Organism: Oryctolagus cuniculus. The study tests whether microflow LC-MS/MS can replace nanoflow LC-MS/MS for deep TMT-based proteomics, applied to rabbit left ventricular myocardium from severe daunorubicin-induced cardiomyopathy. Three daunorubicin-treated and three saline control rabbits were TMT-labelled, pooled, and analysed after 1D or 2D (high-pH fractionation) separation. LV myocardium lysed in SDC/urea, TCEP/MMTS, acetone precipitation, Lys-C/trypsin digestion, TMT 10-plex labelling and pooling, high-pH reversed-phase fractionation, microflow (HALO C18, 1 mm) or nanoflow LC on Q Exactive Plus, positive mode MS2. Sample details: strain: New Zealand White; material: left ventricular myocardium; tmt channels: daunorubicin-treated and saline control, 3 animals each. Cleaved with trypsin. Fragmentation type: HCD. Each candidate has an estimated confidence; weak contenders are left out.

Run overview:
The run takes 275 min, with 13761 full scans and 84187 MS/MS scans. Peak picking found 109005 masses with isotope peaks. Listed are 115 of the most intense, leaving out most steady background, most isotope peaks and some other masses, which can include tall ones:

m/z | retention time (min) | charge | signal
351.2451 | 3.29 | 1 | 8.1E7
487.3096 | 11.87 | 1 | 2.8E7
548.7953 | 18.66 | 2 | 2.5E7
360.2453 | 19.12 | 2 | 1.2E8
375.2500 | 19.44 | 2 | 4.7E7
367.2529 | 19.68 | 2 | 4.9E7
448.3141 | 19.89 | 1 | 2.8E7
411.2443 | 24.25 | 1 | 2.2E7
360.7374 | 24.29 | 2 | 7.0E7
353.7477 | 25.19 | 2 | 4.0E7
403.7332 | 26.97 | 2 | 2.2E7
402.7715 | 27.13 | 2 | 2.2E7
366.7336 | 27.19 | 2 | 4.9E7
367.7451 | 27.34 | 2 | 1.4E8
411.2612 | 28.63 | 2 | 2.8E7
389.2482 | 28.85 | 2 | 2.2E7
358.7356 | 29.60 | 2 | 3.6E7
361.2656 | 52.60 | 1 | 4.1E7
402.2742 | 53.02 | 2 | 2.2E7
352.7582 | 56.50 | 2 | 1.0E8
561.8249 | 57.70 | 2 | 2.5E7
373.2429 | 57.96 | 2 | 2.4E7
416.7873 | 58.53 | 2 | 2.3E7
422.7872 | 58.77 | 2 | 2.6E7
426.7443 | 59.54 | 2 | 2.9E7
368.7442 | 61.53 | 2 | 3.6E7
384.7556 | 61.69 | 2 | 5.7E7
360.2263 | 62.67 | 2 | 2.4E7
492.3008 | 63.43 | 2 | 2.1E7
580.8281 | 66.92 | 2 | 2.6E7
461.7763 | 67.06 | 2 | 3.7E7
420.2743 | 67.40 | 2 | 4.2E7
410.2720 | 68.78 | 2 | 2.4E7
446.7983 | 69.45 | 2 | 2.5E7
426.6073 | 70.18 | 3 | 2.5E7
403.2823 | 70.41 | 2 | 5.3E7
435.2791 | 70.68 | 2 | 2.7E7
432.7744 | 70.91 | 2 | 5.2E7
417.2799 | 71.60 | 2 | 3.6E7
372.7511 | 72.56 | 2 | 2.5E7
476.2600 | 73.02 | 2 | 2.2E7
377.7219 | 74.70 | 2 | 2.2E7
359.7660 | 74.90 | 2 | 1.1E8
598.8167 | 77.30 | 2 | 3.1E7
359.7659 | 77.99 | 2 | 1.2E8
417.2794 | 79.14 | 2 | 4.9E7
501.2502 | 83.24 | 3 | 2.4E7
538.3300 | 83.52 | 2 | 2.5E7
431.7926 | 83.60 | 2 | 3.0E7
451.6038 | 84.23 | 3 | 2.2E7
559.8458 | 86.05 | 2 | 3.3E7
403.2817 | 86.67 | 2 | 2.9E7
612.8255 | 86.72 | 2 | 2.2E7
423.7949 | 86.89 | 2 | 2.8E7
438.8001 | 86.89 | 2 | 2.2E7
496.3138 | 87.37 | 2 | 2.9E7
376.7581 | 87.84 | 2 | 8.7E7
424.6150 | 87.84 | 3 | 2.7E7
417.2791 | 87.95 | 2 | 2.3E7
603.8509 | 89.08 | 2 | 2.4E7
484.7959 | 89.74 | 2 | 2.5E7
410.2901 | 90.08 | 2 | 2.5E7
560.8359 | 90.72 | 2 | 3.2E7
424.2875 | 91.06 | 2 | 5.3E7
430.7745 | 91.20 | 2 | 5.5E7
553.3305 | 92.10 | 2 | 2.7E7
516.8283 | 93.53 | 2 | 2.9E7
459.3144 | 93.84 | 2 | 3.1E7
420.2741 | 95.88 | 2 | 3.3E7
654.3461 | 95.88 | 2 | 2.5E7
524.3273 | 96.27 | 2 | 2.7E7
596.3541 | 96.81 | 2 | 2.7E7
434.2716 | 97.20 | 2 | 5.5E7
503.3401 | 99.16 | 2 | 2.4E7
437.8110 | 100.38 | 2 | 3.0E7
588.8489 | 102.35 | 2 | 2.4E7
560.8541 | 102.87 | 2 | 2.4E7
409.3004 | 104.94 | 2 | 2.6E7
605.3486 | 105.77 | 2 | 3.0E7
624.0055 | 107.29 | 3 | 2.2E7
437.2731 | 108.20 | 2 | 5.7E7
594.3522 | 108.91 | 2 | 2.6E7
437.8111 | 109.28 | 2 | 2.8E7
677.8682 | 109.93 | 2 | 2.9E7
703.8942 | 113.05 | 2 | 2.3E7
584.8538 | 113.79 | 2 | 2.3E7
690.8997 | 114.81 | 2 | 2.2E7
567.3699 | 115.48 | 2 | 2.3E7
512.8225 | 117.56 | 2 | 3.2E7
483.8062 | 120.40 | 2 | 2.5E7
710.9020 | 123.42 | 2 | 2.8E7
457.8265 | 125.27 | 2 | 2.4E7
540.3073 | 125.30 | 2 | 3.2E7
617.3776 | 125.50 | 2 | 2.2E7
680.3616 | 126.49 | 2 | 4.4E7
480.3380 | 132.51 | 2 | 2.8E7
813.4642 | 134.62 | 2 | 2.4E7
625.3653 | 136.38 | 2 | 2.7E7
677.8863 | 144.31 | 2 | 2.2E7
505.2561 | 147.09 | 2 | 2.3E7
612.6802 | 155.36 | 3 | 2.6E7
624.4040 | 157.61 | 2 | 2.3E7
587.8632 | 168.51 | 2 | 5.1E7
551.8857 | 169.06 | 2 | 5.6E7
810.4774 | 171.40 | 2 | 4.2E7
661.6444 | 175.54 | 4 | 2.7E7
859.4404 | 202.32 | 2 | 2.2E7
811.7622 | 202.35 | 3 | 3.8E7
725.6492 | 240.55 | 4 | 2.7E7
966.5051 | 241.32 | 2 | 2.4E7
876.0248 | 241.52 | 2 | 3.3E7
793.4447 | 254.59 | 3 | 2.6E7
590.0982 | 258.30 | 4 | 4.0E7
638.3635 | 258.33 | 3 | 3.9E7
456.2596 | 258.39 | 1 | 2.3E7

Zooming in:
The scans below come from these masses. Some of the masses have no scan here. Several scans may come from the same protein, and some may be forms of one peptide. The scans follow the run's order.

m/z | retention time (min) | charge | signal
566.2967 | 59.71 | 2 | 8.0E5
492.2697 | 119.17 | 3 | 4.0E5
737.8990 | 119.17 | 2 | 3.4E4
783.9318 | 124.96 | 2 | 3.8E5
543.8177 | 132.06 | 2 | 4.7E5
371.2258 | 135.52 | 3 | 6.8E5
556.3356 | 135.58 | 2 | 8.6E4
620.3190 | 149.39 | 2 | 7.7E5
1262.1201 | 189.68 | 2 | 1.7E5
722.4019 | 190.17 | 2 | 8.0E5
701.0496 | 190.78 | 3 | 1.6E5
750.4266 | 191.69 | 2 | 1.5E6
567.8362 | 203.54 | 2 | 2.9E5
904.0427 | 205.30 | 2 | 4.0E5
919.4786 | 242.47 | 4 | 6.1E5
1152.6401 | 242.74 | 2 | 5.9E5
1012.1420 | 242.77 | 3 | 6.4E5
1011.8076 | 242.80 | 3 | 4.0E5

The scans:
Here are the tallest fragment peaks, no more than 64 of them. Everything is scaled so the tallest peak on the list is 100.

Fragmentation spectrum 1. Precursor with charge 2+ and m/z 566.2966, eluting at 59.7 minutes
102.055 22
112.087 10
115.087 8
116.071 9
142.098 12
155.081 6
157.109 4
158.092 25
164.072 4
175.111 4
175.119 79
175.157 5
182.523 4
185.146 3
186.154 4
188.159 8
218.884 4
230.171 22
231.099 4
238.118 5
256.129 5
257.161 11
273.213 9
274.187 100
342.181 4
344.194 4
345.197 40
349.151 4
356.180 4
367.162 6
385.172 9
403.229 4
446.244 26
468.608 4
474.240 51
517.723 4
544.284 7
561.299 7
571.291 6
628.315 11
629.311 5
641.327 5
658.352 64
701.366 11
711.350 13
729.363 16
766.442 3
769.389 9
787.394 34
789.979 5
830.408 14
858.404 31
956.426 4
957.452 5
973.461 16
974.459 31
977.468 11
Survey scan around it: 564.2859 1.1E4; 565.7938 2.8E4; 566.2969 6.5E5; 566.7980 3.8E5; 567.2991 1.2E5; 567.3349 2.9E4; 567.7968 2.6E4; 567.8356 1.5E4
Possible peptides:
1) [+229.1629]-DEPGTEVR: 0.99
From: Propionate--CoA ligase (ACSS1, G1T4S6)
Peak assignments:
y2 274.187
y1 175.119
y6 658.352
b2 474.240
b1 345.197
y7 787.394
b6 858.404
a2 446.244
y1-NH3 158.092
imm(E) 102.055
cleaved tag 230.171
b5 729.363
a6 830.408
b5-H2O 711.350
b4 628.315
y2-NH3 257.161
a5 701.366
imm(R-NH3) 112.087
EPGT internal 385.172
y7-H2O 769.389
y5 561.299
PG internal 155.081
b3 571.291
y6-NH3 641.327
PGT internal 256.129
PGT-H2O internal 238.118
TE internal 231.099
y3 403.229
y1-H2O 157.109

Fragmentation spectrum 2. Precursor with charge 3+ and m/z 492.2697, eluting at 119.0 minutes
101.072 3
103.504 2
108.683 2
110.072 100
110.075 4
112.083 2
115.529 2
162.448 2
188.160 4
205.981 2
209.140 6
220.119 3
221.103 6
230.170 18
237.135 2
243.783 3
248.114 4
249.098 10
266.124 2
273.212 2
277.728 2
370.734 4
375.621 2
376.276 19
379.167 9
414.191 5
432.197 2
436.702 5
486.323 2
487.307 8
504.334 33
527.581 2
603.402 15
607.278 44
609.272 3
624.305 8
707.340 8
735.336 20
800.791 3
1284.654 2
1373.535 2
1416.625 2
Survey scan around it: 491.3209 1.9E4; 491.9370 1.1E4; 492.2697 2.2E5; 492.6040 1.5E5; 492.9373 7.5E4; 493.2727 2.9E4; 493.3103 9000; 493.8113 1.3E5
Possible peptides:
1) [+229.1629]-C[+45.9877]LDQHVQK[+229.1629]: 0.99
From: Propionate--CoA ligase (ACSS1, G1T4S6)
Peak assignments:
imm(H) 110.072
b3 607.278
y2 504.334
b4 735.336
y1 376.276
cleaved tag 230.170
y3 603.402
b1 379.167
a4 707.340
y2-NH3 487.307
HV-CO internal 209.140
b5++ 436.702
y4++ 370.734
imm(Q) 101.072
QH internal 266.124
HV internal 237.135
y2-H2O 486.323

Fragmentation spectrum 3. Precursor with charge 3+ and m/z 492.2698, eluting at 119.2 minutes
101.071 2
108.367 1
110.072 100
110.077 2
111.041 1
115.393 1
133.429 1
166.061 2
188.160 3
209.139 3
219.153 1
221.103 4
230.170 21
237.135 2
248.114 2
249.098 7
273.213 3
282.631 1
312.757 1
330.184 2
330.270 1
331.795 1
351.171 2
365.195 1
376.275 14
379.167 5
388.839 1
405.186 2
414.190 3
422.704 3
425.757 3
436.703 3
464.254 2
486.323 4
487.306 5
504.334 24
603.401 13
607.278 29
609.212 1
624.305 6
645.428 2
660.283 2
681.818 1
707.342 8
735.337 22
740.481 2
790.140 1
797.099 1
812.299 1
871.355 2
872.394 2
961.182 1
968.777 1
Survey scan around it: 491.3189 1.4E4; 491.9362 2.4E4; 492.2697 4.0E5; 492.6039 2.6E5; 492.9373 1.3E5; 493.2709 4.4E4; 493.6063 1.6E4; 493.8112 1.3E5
Same precursor as scan 2 and at about the same time. Shared peaks include that scan's b1, b3, b4, b5++, y1, y2 and y3.
Possible peptides:
1) [+229.1629]-C[+45.9877]LDQHVQK[+229.1629]: 0.99
From: Propionate--CoA ligase (ACSS1, G1T4S6)
Peak assignments:
imm(H) 110.072
b3 607.278
y2 504.334
b4 735.337
cleaved tag 230.170
y1 376.275
y3 603.401
a4 707.342
y2-NH3 487.306
b1 379.167
y2-H2O 486.323
HV-CO internal 209.139
b5++ 436.703
HV internal 237.135
b5 872.394
imm(Q) 101.071
a1 351.171
a2 464.254
QHV internal 365.195

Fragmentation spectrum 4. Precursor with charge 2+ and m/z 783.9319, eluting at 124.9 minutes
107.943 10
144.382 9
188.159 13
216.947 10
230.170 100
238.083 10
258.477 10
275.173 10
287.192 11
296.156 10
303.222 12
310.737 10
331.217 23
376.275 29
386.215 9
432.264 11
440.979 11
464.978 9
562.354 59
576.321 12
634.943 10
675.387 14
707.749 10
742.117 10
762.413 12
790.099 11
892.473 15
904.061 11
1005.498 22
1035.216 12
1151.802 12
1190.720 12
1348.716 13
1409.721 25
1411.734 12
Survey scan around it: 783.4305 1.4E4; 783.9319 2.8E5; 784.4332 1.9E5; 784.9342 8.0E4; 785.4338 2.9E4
Possible peptides:
1) [+229.1629]-TTSGVTNDWK[+229.1629]: 0.99
From: NADH-ubiquinone oxidoreductase 75 kDa subunit, mitochondrial (NDUFS1, G1T359)
Peak assignments:
cleaved tag 230.170
y2 562.354
y1 376.275
b1 331.217
b8 1005.498
y5 892.473
b5 675.387
b4 576.321
a1 303.222
b2 432.264

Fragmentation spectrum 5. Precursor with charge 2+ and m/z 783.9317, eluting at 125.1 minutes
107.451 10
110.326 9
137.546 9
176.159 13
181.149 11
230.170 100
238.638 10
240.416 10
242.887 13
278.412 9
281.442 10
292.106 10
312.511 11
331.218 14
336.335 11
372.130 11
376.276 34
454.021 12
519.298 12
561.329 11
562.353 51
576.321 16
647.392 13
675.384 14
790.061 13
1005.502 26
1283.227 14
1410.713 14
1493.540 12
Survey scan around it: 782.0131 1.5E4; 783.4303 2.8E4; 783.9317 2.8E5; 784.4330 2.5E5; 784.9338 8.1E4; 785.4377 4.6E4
The same precursor as scan 4 and at about the same time. Recurring here: that scan's b1, b4, b5, b8, y1 and y2.
Possible peptides:
1) [+229.1629]-TTSGVTNDWK[+229.1629]: 0.99
From: NADH-ubiquinone oxidoreductase 75 kDa subunit, mitochondrial (NDUFS1, G1T359)
Peak assignments:
cleaved tag 230.170
y2 562.353
y1 376.276
b8 1005.502
b4 576.321
b1 331.218
b5 675.384
a5 647.392
b3 519.298

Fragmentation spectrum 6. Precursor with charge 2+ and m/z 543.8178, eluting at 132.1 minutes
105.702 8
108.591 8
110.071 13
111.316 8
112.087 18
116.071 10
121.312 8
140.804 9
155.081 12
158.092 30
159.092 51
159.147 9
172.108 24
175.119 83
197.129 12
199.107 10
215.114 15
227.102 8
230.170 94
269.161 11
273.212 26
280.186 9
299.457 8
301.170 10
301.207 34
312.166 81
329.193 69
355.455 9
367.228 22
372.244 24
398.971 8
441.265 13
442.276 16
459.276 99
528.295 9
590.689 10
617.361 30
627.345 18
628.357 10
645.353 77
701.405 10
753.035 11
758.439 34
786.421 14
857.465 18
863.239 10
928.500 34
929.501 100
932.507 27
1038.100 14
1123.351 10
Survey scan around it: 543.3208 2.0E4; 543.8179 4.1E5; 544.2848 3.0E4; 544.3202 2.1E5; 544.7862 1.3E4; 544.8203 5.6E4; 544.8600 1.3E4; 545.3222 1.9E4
Possible peptides:
1) [+229.1629]-AASWLPGR: 0.99
From: Propionate--CoA ligase (ACSS1, G1T4S6)
Peak assignments:
b3 459.276
cleaved tag 230.170
y1 175.119
y3-NH3 312.166
b4 645.353
y3 329.193
imm(W) 159.092
b5 758.439
b1 301.207
a4 617.361
y1-NH3 158.092
a1 273.212
b2 372.244
b4-H2O 627.345
imm(R-NH3) 112.087
y4 442.276
y2-NH3 215.114
y7 786.421
b3-H2O 441.265
PG internal 155.081
y5 628.357

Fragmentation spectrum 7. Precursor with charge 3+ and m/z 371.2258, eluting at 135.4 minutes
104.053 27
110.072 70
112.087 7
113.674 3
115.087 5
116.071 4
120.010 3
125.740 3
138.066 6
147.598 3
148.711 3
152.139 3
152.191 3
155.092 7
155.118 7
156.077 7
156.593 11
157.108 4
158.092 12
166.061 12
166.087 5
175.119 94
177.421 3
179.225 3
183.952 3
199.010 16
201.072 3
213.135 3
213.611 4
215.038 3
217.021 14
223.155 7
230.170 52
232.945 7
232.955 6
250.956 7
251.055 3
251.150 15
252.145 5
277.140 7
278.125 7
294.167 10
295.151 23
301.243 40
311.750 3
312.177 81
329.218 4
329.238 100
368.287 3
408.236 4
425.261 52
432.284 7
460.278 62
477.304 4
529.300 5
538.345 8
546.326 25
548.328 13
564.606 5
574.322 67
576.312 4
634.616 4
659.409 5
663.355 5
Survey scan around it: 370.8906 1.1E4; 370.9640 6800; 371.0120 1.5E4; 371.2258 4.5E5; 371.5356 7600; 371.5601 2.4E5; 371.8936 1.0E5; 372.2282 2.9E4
Possible peptides:
1) [+229.1629]-VMNILHR: 0.99
From: NADH-ubiquinone oxidoreductase 75 kDa subunit, mitochondrial (NDUFS1, G1T359)
Peak assignments:
b1 329.238
y1 175.119
y2 312.177
imm(H) 110.072
b3 574.322
b2 460.278
cleaved tag 230.170
y3 425.261
a1 301.243
imm(M) 104.053
a3 546.326
y2-NH3 295.151
LH internal 251.150
y1-NH3 158.092
y2++ 156.593
y2-H2O 294.167
y4 538.345
imm(R-NH3) 112.087
LH-CO internal 223.155
a2 432.284
y1-H2O 157.108
y3-NH3 408.236
y3++ 213.135

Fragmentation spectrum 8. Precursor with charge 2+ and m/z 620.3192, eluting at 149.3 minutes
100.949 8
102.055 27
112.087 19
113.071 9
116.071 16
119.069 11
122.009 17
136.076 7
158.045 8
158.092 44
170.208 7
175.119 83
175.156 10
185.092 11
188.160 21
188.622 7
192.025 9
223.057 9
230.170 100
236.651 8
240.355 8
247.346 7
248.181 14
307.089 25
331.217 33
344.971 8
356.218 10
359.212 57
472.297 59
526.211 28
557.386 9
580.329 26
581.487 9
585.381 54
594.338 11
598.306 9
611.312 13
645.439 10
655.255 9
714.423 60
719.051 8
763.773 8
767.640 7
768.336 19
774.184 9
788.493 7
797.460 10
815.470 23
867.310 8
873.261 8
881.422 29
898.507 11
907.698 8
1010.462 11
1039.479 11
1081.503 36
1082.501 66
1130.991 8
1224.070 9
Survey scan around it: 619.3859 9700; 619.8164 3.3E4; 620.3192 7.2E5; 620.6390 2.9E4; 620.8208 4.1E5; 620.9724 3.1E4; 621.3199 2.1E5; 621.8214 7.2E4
Possible peptides:
1) [+229.1629]-ELLETTC[+45.9877]R: 0.99
From: Propionate--CoA ligase (ACSS1, G1T4S6)
Peak assignments:
cleaved tag 230.170
y1 175.119
b4 714.423
b2 472.297
b1 359.212
b3 585.381
y1-NH3 158.092
a1 331.217
y7 881.422
y4 526.211
imm(E) 102.055
y2-NH3 307.089
b5 815.470
y6 768.336
imm(R-NH3) 112.087
p-H2O++ 611.312
b6-H2O 898.507
b5-H2O 797.460
LLE internal 356.218
y5 655.255
a3 557.386

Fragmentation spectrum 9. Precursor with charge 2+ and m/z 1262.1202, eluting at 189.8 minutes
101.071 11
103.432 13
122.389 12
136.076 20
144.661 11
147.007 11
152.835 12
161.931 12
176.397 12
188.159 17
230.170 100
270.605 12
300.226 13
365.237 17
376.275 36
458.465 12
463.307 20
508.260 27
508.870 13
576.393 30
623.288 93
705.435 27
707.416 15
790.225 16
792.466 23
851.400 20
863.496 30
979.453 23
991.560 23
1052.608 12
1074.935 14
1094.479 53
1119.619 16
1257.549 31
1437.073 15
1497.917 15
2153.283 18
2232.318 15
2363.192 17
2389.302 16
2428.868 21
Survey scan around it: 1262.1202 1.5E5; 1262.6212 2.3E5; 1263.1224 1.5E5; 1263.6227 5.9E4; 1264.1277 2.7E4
Possible peptides:
1) [+229.1629]-YDDVEGAN[+0.9840]YFQQASELSK[+229.1629]: 0.90
From: NADH-ubiquinone oxidoreductase 75 kDa subunit, mitochondrial (NDUFS1, G1T359)
Peak assignments:
cleaved tag 230.170
b3 623.288
b8 1094.479
y1 376.275
b9 1257.549
y6 863.496
y3 576.393
y4 705.435
b2 508.260
b7 979.453
y7 991.560
y5 792.466
y2 463.307
imm(Y) 136.076
b5 851.400
a1 365.237
y8 1119.619
imm(Q) 101.071

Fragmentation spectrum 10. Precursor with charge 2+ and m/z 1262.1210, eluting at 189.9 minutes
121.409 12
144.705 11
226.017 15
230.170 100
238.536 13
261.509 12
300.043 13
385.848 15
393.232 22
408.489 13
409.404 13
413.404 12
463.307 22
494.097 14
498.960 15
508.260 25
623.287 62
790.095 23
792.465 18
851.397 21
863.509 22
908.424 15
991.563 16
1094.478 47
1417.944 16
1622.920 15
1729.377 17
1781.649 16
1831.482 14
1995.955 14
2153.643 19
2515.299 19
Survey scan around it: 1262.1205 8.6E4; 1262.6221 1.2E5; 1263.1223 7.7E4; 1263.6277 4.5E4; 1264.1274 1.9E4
Same precursor as scan 9 and at about the same time. Shared peaks include that scan's b2, b3, b5, b8, y2, y5, y6 and y7.
Possible peptides:
1) [+229.1629]-YDDVEGAN[+0.9840]YFQQASELSK[+229.1629]: 0.90
From: NADH-ubiquinone oxidoreductase 75 kDa subunit, mitochondrial (NDUFS1, G1T359)
Peak assignments:
cleaved tag 230.170
b3 623.287
b8 1094.478
b2 508.260
y6 863.509
y2 463.307
b1 393.232
b5 851.397
y5 792.465
y7 991.563
b6 908.424

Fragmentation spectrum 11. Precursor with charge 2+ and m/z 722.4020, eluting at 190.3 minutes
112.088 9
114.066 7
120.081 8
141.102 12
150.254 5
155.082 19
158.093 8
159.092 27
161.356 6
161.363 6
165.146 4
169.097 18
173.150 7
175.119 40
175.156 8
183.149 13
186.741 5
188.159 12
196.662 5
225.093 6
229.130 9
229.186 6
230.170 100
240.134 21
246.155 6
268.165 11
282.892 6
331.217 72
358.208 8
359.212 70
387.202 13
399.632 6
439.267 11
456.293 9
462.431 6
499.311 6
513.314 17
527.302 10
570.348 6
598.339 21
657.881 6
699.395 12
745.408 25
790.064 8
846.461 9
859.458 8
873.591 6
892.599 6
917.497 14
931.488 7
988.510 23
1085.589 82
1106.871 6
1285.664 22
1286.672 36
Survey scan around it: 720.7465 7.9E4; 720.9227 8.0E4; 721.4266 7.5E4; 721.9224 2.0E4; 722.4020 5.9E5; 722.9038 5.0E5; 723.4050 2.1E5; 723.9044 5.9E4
Possible peptides:
1) [+229.1629]-EPAAFWGPLAR: 0.99
From: Propionate--CoA ligase (ACSS1, G1T4S6)
Peak assignments:
cleaved tag 230.170
y10 1085.589
a1 331.217
b1 359.212
y1 175.119
imm(W) 159.092
b5 745.408
b7 988.510
b4 598.339
PAA internal 240.134
GP internal 155.082
PA internal 169.097
y5 513.314
y8 917.497
PAAF internal 387.202
PA-CO internal 141.102
y6 699.395
y4-NH3 439.267
GPL internal 268.165
b3 527.302
y2-NH3 229.130
y7 846.461
imm(R-NH3) 112.088
y4 456.293
imm(F) 120.081
y1-NH3 158.093
b6 931.488
a4 570.348
a3 499.311
y2 246.155

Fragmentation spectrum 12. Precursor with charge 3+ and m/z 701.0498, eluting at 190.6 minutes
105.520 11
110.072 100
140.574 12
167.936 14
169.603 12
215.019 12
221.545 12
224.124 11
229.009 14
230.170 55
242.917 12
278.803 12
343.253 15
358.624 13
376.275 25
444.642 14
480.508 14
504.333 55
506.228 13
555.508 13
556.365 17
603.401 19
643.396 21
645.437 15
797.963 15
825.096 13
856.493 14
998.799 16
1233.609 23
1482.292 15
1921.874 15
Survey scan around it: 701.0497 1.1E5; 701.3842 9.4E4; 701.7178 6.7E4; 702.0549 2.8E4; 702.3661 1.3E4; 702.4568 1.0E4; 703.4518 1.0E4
Relative to scan 3, this peptide measures about 626.34 Da heavier. Recurring here: scan 3's y1, y2 and y3. Moved by the same mass: scan 3's b3 to 1233.609 (b9 here).
Possible peptides:
1) [+229.1629]-LNVSVNC[+45.9877]LDQHVQK[+229.1629]: 0.99
From: Propionate--CoA ligase (ACSS1, G1T4S6)
Peak assignments:
imm(H) 110.072
cleaved tag 230.170
y2 504.333
y1 376.275
b9 1233.609
b4 643.396
y3 603.401
b3 556.365
b1 343.253

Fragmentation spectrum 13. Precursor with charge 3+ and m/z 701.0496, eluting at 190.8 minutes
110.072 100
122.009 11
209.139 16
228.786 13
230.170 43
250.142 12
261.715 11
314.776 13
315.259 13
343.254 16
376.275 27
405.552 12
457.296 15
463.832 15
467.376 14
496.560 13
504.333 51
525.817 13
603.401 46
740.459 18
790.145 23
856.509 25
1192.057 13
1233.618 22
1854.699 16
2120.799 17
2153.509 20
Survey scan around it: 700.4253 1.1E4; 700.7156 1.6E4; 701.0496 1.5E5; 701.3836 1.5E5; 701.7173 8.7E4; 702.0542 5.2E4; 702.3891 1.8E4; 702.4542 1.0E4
Same precursor as scan 12 and at about the same time. Recurring here: scan 12's b1, b9, y1, y2 and y3.
Possible peptides:
1) [+229.1629]-LNVSVNC[+45.9877]LDQHVQK[+229.1629]: 0.99
From: Propionate--CoA ligase (ACSS1, G1T4S6)
Peak assignments:
imm(H) 110.072
y2 504.333
y3 603.401
cleaved tag 230.170
y1 376.275
b6 856.509
b9 1233.618
y4 740.459
b1 343.254
b2 457.296
a1 315.259

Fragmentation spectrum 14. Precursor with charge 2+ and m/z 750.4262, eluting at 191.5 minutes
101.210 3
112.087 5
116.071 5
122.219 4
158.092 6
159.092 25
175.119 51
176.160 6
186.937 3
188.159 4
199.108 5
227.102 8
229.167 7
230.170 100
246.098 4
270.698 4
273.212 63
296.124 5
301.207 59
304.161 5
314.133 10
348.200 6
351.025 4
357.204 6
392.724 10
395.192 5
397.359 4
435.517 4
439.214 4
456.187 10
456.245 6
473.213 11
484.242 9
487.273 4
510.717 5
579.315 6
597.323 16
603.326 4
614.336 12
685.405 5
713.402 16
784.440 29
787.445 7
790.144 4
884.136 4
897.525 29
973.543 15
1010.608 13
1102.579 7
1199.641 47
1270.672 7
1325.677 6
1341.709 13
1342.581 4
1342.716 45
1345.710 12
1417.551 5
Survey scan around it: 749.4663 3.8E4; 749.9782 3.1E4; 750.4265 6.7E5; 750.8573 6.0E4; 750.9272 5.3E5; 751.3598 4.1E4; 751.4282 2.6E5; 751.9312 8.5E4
Possible peptides:
1) [+229.1629]-APESVALIWER: 0.99
From: Propionate--CoA ligase (ACSS1, G1T4S6)
Peak assignments:
cleaved tag 230.170
a1 273.212
b1 301.207
y1 175.119
y10 1199.641
b7 897.525
b6 784.440
imm(W) 159.092
PESVAL internal 597.323
b5 713.402
y8 973.543
b8 1010.608
b4 614.336
y3-NH3 473.213
PES internal 314.133
PESVA internal 484.242
PE internal 227.102
y9 1102.579
y6 787.445
y1-NH3 158.092
a5 685.405
PES-H2O internal 296.124
imm(R-NH3) 112.087
PE-CO internal 199.108
y2 304.161
y4 603.326
y8++ 487.273

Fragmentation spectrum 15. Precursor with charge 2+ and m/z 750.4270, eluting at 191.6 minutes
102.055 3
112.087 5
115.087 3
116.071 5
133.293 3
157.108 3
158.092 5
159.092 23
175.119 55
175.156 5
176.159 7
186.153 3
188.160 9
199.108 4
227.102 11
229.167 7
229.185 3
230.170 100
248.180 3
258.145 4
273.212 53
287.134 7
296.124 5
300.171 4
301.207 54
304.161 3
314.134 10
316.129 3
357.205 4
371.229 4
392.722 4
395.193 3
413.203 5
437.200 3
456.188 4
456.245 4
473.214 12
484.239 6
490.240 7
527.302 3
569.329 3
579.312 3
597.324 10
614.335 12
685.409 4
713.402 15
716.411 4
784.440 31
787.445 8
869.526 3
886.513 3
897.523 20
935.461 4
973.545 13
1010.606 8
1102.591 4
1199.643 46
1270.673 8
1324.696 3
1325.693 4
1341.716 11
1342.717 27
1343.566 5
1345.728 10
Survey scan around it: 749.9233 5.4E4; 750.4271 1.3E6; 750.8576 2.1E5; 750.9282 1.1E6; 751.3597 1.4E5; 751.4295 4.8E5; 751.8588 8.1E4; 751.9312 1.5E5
The same precursor as scan 14 and at about the same time. The peaks in common include that scan's b7, b8, y1, y2, y6, y8, y9 and y10.
Possible peptides:
1) [+229.1629]-APESVALIWER: 0.99
From: Propionate--CoA ligase (ACSS1, G1T4S6)
Peak assignments:
cleaved tag 230.170
y1 175.119
b1 301.207
a1 273.212
y10 1199.643
b6 784.440
imm(W) 159.092
b7 897.523
b5 713.402
y8 973.545
b4 614.335
y3-NH3 473.214
PE internal 227.102
PES internal 314.134
PESVAL internal 597.324
b8 1010.606
y6 787.445
y2-NH3 287.134
y3 490.240
PESVA internal 484.239
PES-H2O internal 296.124
y1-NH3 158.092
imm(R-NH3) 112.087
PESV internal 413.203
IW internal 300.171
PE-CO internal 199.108
SVA internal 258.145
y5 716.411
y9 1102.591
a5 685.409
SVAL internal 371.229
WE internal 316.129
b3 527.302
y7 886.513
y2 304.161
y1-H2O 157.108
imm(E) 102.055
a7 869.526

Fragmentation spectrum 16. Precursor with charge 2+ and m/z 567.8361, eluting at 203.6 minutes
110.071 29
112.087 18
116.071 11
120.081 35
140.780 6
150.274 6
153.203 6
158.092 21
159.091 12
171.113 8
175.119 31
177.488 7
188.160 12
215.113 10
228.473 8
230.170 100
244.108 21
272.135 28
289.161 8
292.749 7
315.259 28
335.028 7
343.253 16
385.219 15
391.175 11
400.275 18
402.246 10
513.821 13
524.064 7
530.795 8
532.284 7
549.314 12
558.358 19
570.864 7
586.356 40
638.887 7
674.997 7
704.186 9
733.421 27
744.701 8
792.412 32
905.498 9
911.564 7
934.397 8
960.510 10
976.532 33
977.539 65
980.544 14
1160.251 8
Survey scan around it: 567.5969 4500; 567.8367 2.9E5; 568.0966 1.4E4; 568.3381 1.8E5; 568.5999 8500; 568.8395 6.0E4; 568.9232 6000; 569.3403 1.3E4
Possible peptides:
1) [+229.1629]-IGWFLGGR: 0.99
From: Propionate--CoA ligase (ACSS1, G1T4S6)
Peak assignments:
cleaved tag 230.170
b3 586.356
imm(F) 120.081
y7 792.412
y1 175.119
a1 315.259
y3-NH3 272.135
b4 733.421
GW internal 244.108
y1-NH3 158.092
a3 558.358
imm(R-NH3) 112.087
b2 400.275
b1 343.253
y4-NH3 385.219
y5 549.314
imm(W) 159.091
GWF internal 391.175
y4 402.246
y2-NH3 215.113
y3 289.161
LG internal 171.113
y5-NH3 532.284

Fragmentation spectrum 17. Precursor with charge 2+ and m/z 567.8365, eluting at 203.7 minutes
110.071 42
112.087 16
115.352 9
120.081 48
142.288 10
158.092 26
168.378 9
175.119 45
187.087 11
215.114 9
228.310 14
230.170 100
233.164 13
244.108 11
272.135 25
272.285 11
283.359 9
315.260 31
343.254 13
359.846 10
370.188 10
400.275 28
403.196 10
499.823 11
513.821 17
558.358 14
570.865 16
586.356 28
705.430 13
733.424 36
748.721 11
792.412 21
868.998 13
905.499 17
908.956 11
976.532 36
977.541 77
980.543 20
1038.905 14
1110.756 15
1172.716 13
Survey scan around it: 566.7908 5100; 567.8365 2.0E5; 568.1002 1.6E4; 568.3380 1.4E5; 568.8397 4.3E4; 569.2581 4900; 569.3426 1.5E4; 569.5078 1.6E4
Same precursor as scan 16 and at about the same time. The peaks in common include scan 16's b1, b2, b3, b4, y1 and y7.
Possible peptides:
1) [+229.1629]-IGWFLGGR: 0.95
From: Propionate--CoA ligase (ACSS1, G1T4S6)
Peak assignments:
cleaved tag 230.170
imm(F) 120.081
y1 175.119
b4 733.424
a1 315.260
b3 586.356
b2 400.275
y1-NH3 158.092
y3-NH3 272.135
y7 792.412
imm(R-NH3) 112.087
a3 558.358
b1 343.254
a4 705.430
y2-NH3 215.114

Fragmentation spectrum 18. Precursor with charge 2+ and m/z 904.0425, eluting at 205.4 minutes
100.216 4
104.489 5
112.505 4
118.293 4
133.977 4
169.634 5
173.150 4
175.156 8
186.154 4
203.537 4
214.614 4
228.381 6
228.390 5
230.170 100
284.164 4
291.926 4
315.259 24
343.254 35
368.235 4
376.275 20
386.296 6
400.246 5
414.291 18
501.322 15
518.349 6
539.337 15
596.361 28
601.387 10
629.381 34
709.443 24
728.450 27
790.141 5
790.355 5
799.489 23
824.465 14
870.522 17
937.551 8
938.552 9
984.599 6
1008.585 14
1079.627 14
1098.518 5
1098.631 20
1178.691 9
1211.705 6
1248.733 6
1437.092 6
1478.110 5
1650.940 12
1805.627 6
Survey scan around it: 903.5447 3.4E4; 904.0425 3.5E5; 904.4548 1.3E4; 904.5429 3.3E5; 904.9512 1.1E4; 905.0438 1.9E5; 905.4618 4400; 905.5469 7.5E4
Possible peptides:
1) [+229.1629]-IASQVAALDLGYK[+229.1629]: 0.99
From: NADH-ubiquinone oxidoreductase 75 kDa subunit, mitochondrial (NDUFS1, G1T359)
Peak assignments:
cleaved tag 230.170
b1 343.254
b4 629.381
y3 596.361
b5 728.450
a1 315.259
y4 709.443
b6 799.489
y1 376.275
b9 1098.631
b2 414.291
b7 870.522
y2 539.337
b3 501.322
y5 824.465
y7 1008.585
y8 1079.627
a4 601.387
y6 isotope 938.552
y9 1178.691
y6 937.551
a2 386.296

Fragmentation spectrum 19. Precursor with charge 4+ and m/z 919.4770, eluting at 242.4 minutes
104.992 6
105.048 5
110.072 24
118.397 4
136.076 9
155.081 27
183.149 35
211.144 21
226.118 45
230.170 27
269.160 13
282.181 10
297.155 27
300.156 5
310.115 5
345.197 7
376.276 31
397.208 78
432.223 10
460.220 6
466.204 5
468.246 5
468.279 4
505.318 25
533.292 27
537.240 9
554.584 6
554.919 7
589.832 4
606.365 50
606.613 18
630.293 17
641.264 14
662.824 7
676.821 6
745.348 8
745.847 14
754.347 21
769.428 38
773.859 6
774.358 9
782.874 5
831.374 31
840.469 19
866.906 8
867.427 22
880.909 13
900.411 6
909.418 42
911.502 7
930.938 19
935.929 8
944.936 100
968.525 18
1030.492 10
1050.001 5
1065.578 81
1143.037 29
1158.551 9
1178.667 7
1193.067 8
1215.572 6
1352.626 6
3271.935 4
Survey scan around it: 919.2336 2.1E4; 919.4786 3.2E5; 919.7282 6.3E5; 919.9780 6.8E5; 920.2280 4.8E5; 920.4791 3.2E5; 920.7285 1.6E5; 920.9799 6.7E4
Possible peptides:
1) [+229.1629]-DC[+45.9877]FIIYQGHHGDVGAPIADVILPGAAYTEK[+229.1629]: 0.99
From: NADH-ubiquinone oxidoreductase 75 kDa subunit, mitochondrial (NDUFS1, G1T359)
Peak assignments:
b15++ 944.936
y8 1065.578
PIAD internal 397.208
y3 606.365
GAP internal 226.118
b14++ 909.418
y4 769.428
PI-CO internal 183.149
y1 376.276
b12++ 831.374
b19++ 1143.037
PG internal 155.081
cleaved tag 230.170
y8++ 533.292
PGAA internal 297.155
y2 505.318
imm(H) 110.072
b5 867.427
b4 754.347
PI internal 211.144
y5 840.469
b14+++ 606.613
y7 968.525
b15+++ 630.293
b10++ isotope 745.847
b3 641.264
b13++ 880.909
b6 1030.492
API internal 282.181
imm(Y) 136.076
b7 1158.551
b11++ isotope 774.358
b15-H2O++ 935.929
b10++ 745.348
b1 345.197
y9 1178.667
b12+++ isotope 554.919
y6 911.502
b11++ 773.859
PGAAY internal 460.220
b8 1215.572
b14-H2O++ 900.411
b9 1352.626
b12+++ 554.584
b9++ 676.821
HGD internal 310.115
b17++ 1050.001
IAD internal 300.156
y9++ 589.832

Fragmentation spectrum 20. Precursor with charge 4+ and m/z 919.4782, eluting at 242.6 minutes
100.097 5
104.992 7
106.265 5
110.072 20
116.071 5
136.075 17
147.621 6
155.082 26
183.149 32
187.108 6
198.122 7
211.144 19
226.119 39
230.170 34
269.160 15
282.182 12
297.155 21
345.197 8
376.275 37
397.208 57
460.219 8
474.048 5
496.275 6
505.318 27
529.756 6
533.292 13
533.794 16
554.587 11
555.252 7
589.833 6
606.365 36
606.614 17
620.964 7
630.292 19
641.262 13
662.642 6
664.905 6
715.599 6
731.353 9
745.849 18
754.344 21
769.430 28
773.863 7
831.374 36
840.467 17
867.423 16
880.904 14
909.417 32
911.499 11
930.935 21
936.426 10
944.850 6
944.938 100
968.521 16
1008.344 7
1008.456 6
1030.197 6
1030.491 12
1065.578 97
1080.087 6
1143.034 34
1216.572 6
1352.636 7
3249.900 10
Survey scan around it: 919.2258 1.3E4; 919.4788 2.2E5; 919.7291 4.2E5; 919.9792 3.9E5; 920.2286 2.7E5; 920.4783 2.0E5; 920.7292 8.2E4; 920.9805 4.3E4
The same precursor as scan 19 and at about the same time. Recurring here: that scan's y3, y4, y5, y6, y7, y8, y8++ and y9++.
Possible peptides:
1) [+229.1629]-DC[+45.9877]FIIYQGHHGDVGAPIADVILPGAAYTEK[+229.1629]: 0.99
From: NADH-ubiquinone oxidoreductase 75 kDa subunit, mitochondrial (NDUFS1, G1T359)
Peak assignments:
b15++ 944.938
y8 1065.578
PIAD internal 397.208
GAP internal 226.119
y1 376.275
y3 606.365
b12++ 831.374
b19++ 1143.034
cleaved tag 230.170
b14++ 909.417
PI-CO internal 183.149
y4 769.430
y2 505.318
PG internal 155.082
PGAA internal 297.155
b4 754.344
imm(H) 110.072
PI internal 211.144
b15+++ 630.292
y5 840.467
imm(Y) 136.075
b14+++ 606.614
y8++ isotope 533.794
y7 968.521
b5 867.423
b13++ 880.904
y8++ 533.292
b3 641.262
b6 1030.491
API internal 282.182
y6 911.499
b12+++ 554.587
b15-NH3++ 936.426
b1 345.197
PGAAY internal 460.219
b9 1352.636
b11++ 773.863
y9++ 589.833
b16+++ 662.642
PIADV internal 496.275

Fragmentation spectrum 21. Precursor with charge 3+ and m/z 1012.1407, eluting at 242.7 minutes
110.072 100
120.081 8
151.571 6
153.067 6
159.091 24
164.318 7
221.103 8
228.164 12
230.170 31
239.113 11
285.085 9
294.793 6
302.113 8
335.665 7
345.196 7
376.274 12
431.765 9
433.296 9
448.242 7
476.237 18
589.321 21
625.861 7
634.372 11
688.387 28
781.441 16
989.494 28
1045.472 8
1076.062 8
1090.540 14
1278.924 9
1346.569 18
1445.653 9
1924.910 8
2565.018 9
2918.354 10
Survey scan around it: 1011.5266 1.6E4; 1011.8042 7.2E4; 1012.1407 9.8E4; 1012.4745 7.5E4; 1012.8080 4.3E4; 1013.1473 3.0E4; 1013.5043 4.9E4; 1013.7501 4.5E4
Possible peptides:
1) [+229.1629]-DMLVWDTPYHTVWDC[+45.9877]DFNSGK[+229.1629] at M+1: 0.99
From: Propionate--CoA ligase (ACSS1, G1T4S6)
Peak assignments:
imm(H) 110.072
cleaved tag 230.170
b4 688.387
b6 989.494
imm(W) 159.091
b3 589.321
b2 476.237
y9 1346.569
y5 781.441
b7 1090.540
y1 376.274
y4 634.372
HT internal 239.113
y2 433.296
y10 1445.653
WD internal 302.113
y7 1045.472
imm(F) 120.081
HT-H2O internal 221.103
b1 345.196
a2 448.242

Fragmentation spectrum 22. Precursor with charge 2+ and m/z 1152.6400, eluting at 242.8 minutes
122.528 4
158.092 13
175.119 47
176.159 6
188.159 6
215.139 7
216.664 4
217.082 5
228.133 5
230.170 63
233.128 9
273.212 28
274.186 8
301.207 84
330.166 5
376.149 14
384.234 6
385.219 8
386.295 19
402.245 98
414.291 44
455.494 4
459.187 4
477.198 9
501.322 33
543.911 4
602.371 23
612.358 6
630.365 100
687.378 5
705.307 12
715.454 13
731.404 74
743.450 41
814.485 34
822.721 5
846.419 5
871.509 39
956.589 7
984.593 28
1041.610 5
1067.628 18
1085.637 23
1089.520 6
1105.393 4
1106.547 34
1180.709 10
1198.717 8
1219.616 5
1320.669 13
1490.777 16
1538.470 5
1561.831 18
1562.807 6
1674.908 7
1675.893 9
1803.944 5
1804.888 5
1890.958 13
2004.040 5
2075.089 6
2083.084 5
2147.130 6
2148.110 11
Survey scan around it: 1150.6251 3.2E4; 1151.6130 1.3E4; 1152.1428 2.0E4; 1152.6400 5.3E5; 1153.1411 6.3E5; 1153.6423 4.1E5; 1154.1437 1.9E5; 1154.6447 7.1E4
Possible peptides:
1) [+229.1629]-ALSEIAGLTLPYDTLDQVR: 0.99
From: NADH-ubiquinone oxidoreductase 75 kDa subunit, mitochondrial (NDUFS1, G1T359)
Peak assignments:
b4 630.365
y3 402.245
b1 301.207
y6 731.404
cleaved tag 230.170
y1 175.119
b2 414.291
b5 743.450
b7 871.509
b6 814.485
y9 1106.547
b3 501.322
a1 273.212
b8 984.593
b9 1085.637
a4 602.371
a2 386.295
y14 1561.831
b9-H2O 1067.628
y13 1490.777
PYD internal 376.149
a5 715.454
y1-NH3 158.092
y11 1320.669
y17 1890.958
PYDTLD internal 705.307
b10-H2O 1180.709
PYDT internal 477.198
y2 274.186
y3-NH3 385.219
b10 1198.717
LT internal 215.139
b14 1674.908
a8 956.589
b4-H2O 612.358
y3-H2O 384.234
y9-NH3 1089.520
y18 2004.040
y10 1219.616
QV internal 228.133
y16 1803.944
LSE internal 330.166
y7 846.419
SE internal 217.082

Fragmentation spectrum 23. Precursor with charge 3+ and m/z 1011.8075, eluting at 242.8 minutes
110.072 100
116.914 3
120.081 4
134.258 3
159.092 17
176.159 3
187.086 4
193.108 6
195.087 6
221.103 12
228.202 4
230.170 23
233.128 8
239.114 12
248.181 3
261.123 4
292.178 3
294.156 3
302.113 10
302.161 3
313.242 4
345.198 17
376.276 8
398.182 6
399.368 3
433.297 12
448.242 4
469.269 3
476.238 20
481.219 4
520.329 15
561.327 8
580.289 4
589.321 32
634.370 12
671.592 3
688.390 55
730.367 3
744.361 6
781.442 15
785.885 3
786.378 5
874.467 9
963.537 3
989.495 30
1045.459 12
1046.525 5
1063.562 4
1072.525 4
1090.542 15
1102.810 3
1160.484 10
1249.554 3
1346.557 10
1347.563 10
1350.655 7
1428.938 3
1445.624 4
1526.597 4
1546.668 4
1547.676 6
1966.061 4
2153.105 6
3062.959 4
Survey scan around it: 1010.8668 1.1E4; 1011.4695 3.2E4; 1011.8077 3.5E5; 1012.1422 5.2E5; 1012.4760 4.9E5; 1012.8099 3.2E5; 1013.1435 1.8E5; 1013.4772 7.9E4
Possible peptides:
1) [+229.1629]-DMLVWDTPYHTVWDC[+45.9877]DFNSGK[+229.1629]: 0.99
From: Propionate--CoA ligase (ACSS1, G1T4S6)
Peak assignments:
imm(H) 110.072
b4 688.390
b3 589.321
b6 989.495
cleaved tag 230.170
b2 476.238
imm(W) 159.092
b1 345.198
b7 1090.542
y5 781.442
y3 520.329
y7 1045.459
HT internal 239.114
y2 433.297
y4 634.370
HT-H2O internal 221.103
y9 isotope 1347.563
WD internal 302.113
y8 1160.484
y9 1346.557
b5 874.467
PY-CO internal 233.128
y1 376.276
a3 561.327
b9 1350.655
PYH internal 398.182
y11 isotope 1547.676
b10++ 744.361
PY internal 261.123
y10 1445.624
b7-H2O 1072.525
imm(F) 120.081
y11 1546.668
a2 448.242
b11-H2O++ 785.885

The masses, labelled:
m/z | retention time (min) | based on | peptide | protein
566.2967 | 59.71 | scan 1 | [+229.1629]-DEPGTEVR | ACSS1
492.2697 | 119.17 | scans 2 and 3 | [+229.1629]-C[+45.9877]LDQHVQK[+229.1629] | ACSS1
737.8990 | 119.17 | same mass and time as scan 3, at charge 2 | [+229.1629]-C[+45.9877]LDQHVQK[+229.1629] | ACSS1
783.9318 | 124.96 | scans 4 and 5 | [+229.1629]-TTSGVTNDWK[+229.1629] | NDUFS1
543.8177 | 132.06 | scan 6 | [+229.1629]-AASWLPGR | ACSS1
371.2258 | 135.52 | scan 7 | [+229.1629]-VMNILHR | NDUFS1
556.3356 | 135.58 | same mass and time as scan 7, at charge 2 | [+229.1629]-VMNILHR | NDUFS1
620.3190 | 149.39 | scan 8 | [+229.1629]-ELLETTC[+45.9877]R | ACSS1
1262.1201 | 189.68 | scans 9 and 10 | [+229.1629]-YDDVEGAN[+0.9840]YFQQASELSK[+229.1629] | NDUFS1
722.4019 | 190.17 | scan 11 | [+229.1629]-EPAAFWGPLAR | ACSS1
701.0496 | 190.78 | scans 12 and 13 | [+229.1629]-LNVSVNC[+45.9877]LDQHVQK[+229.1629] | ACSS1
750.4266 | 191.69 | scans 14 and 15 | [+229.1629]-APESVALIWER | ACSS1
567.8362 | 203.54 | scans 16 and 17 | [+229.1629]-IGWFLGGR | ACSS1
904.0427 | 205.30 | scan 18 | [+229.1629]-IASQVAALDLGYK[+229.1629] | NDUFS1
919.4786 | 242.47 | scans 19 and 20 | [+229.1629]-DC[+45.9877]FIIYQGHHGDVGAPIADVILPGAAYTEK[+229.1629] | NDUFS1
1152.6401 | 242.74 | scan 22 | [+229.1629]-ALSEIAGLTLPYDTLDQVR | NDUFS1
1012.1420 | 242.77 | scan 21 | [+229.1629]-DMLVWDTPYHTVWDC[+45.9877]DFNSGK[+229.1629] at M+1 | ACSS1
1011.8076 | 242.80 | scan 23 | [+229.1629]-DMLVWDTPYHTVWDC[+45.9877]DFNSGK[+229.1629] | ACSS1

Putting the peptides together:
- Scans 1, 2, 3, 6, 8, 11, 12, 13, 14, 15, 16, 17, 21 and 23: 9 peptides of Propionate--CoA ligase (ACSS1, G1T4S6). These scans cover residues 34-41, 69-141 and 146-153 of its 631 residues.
- Scans 4, 5, 7, 9, 10, 18, 19, 20 and 22: 6 peptides of NADH-ubiquinone oxidoreductase 75 kDa subunit, mitochondrial (NDUFS1, G1T359). These scans cover residues 502-531, 563-592, 625-643 and 656-673 of its 727 residues.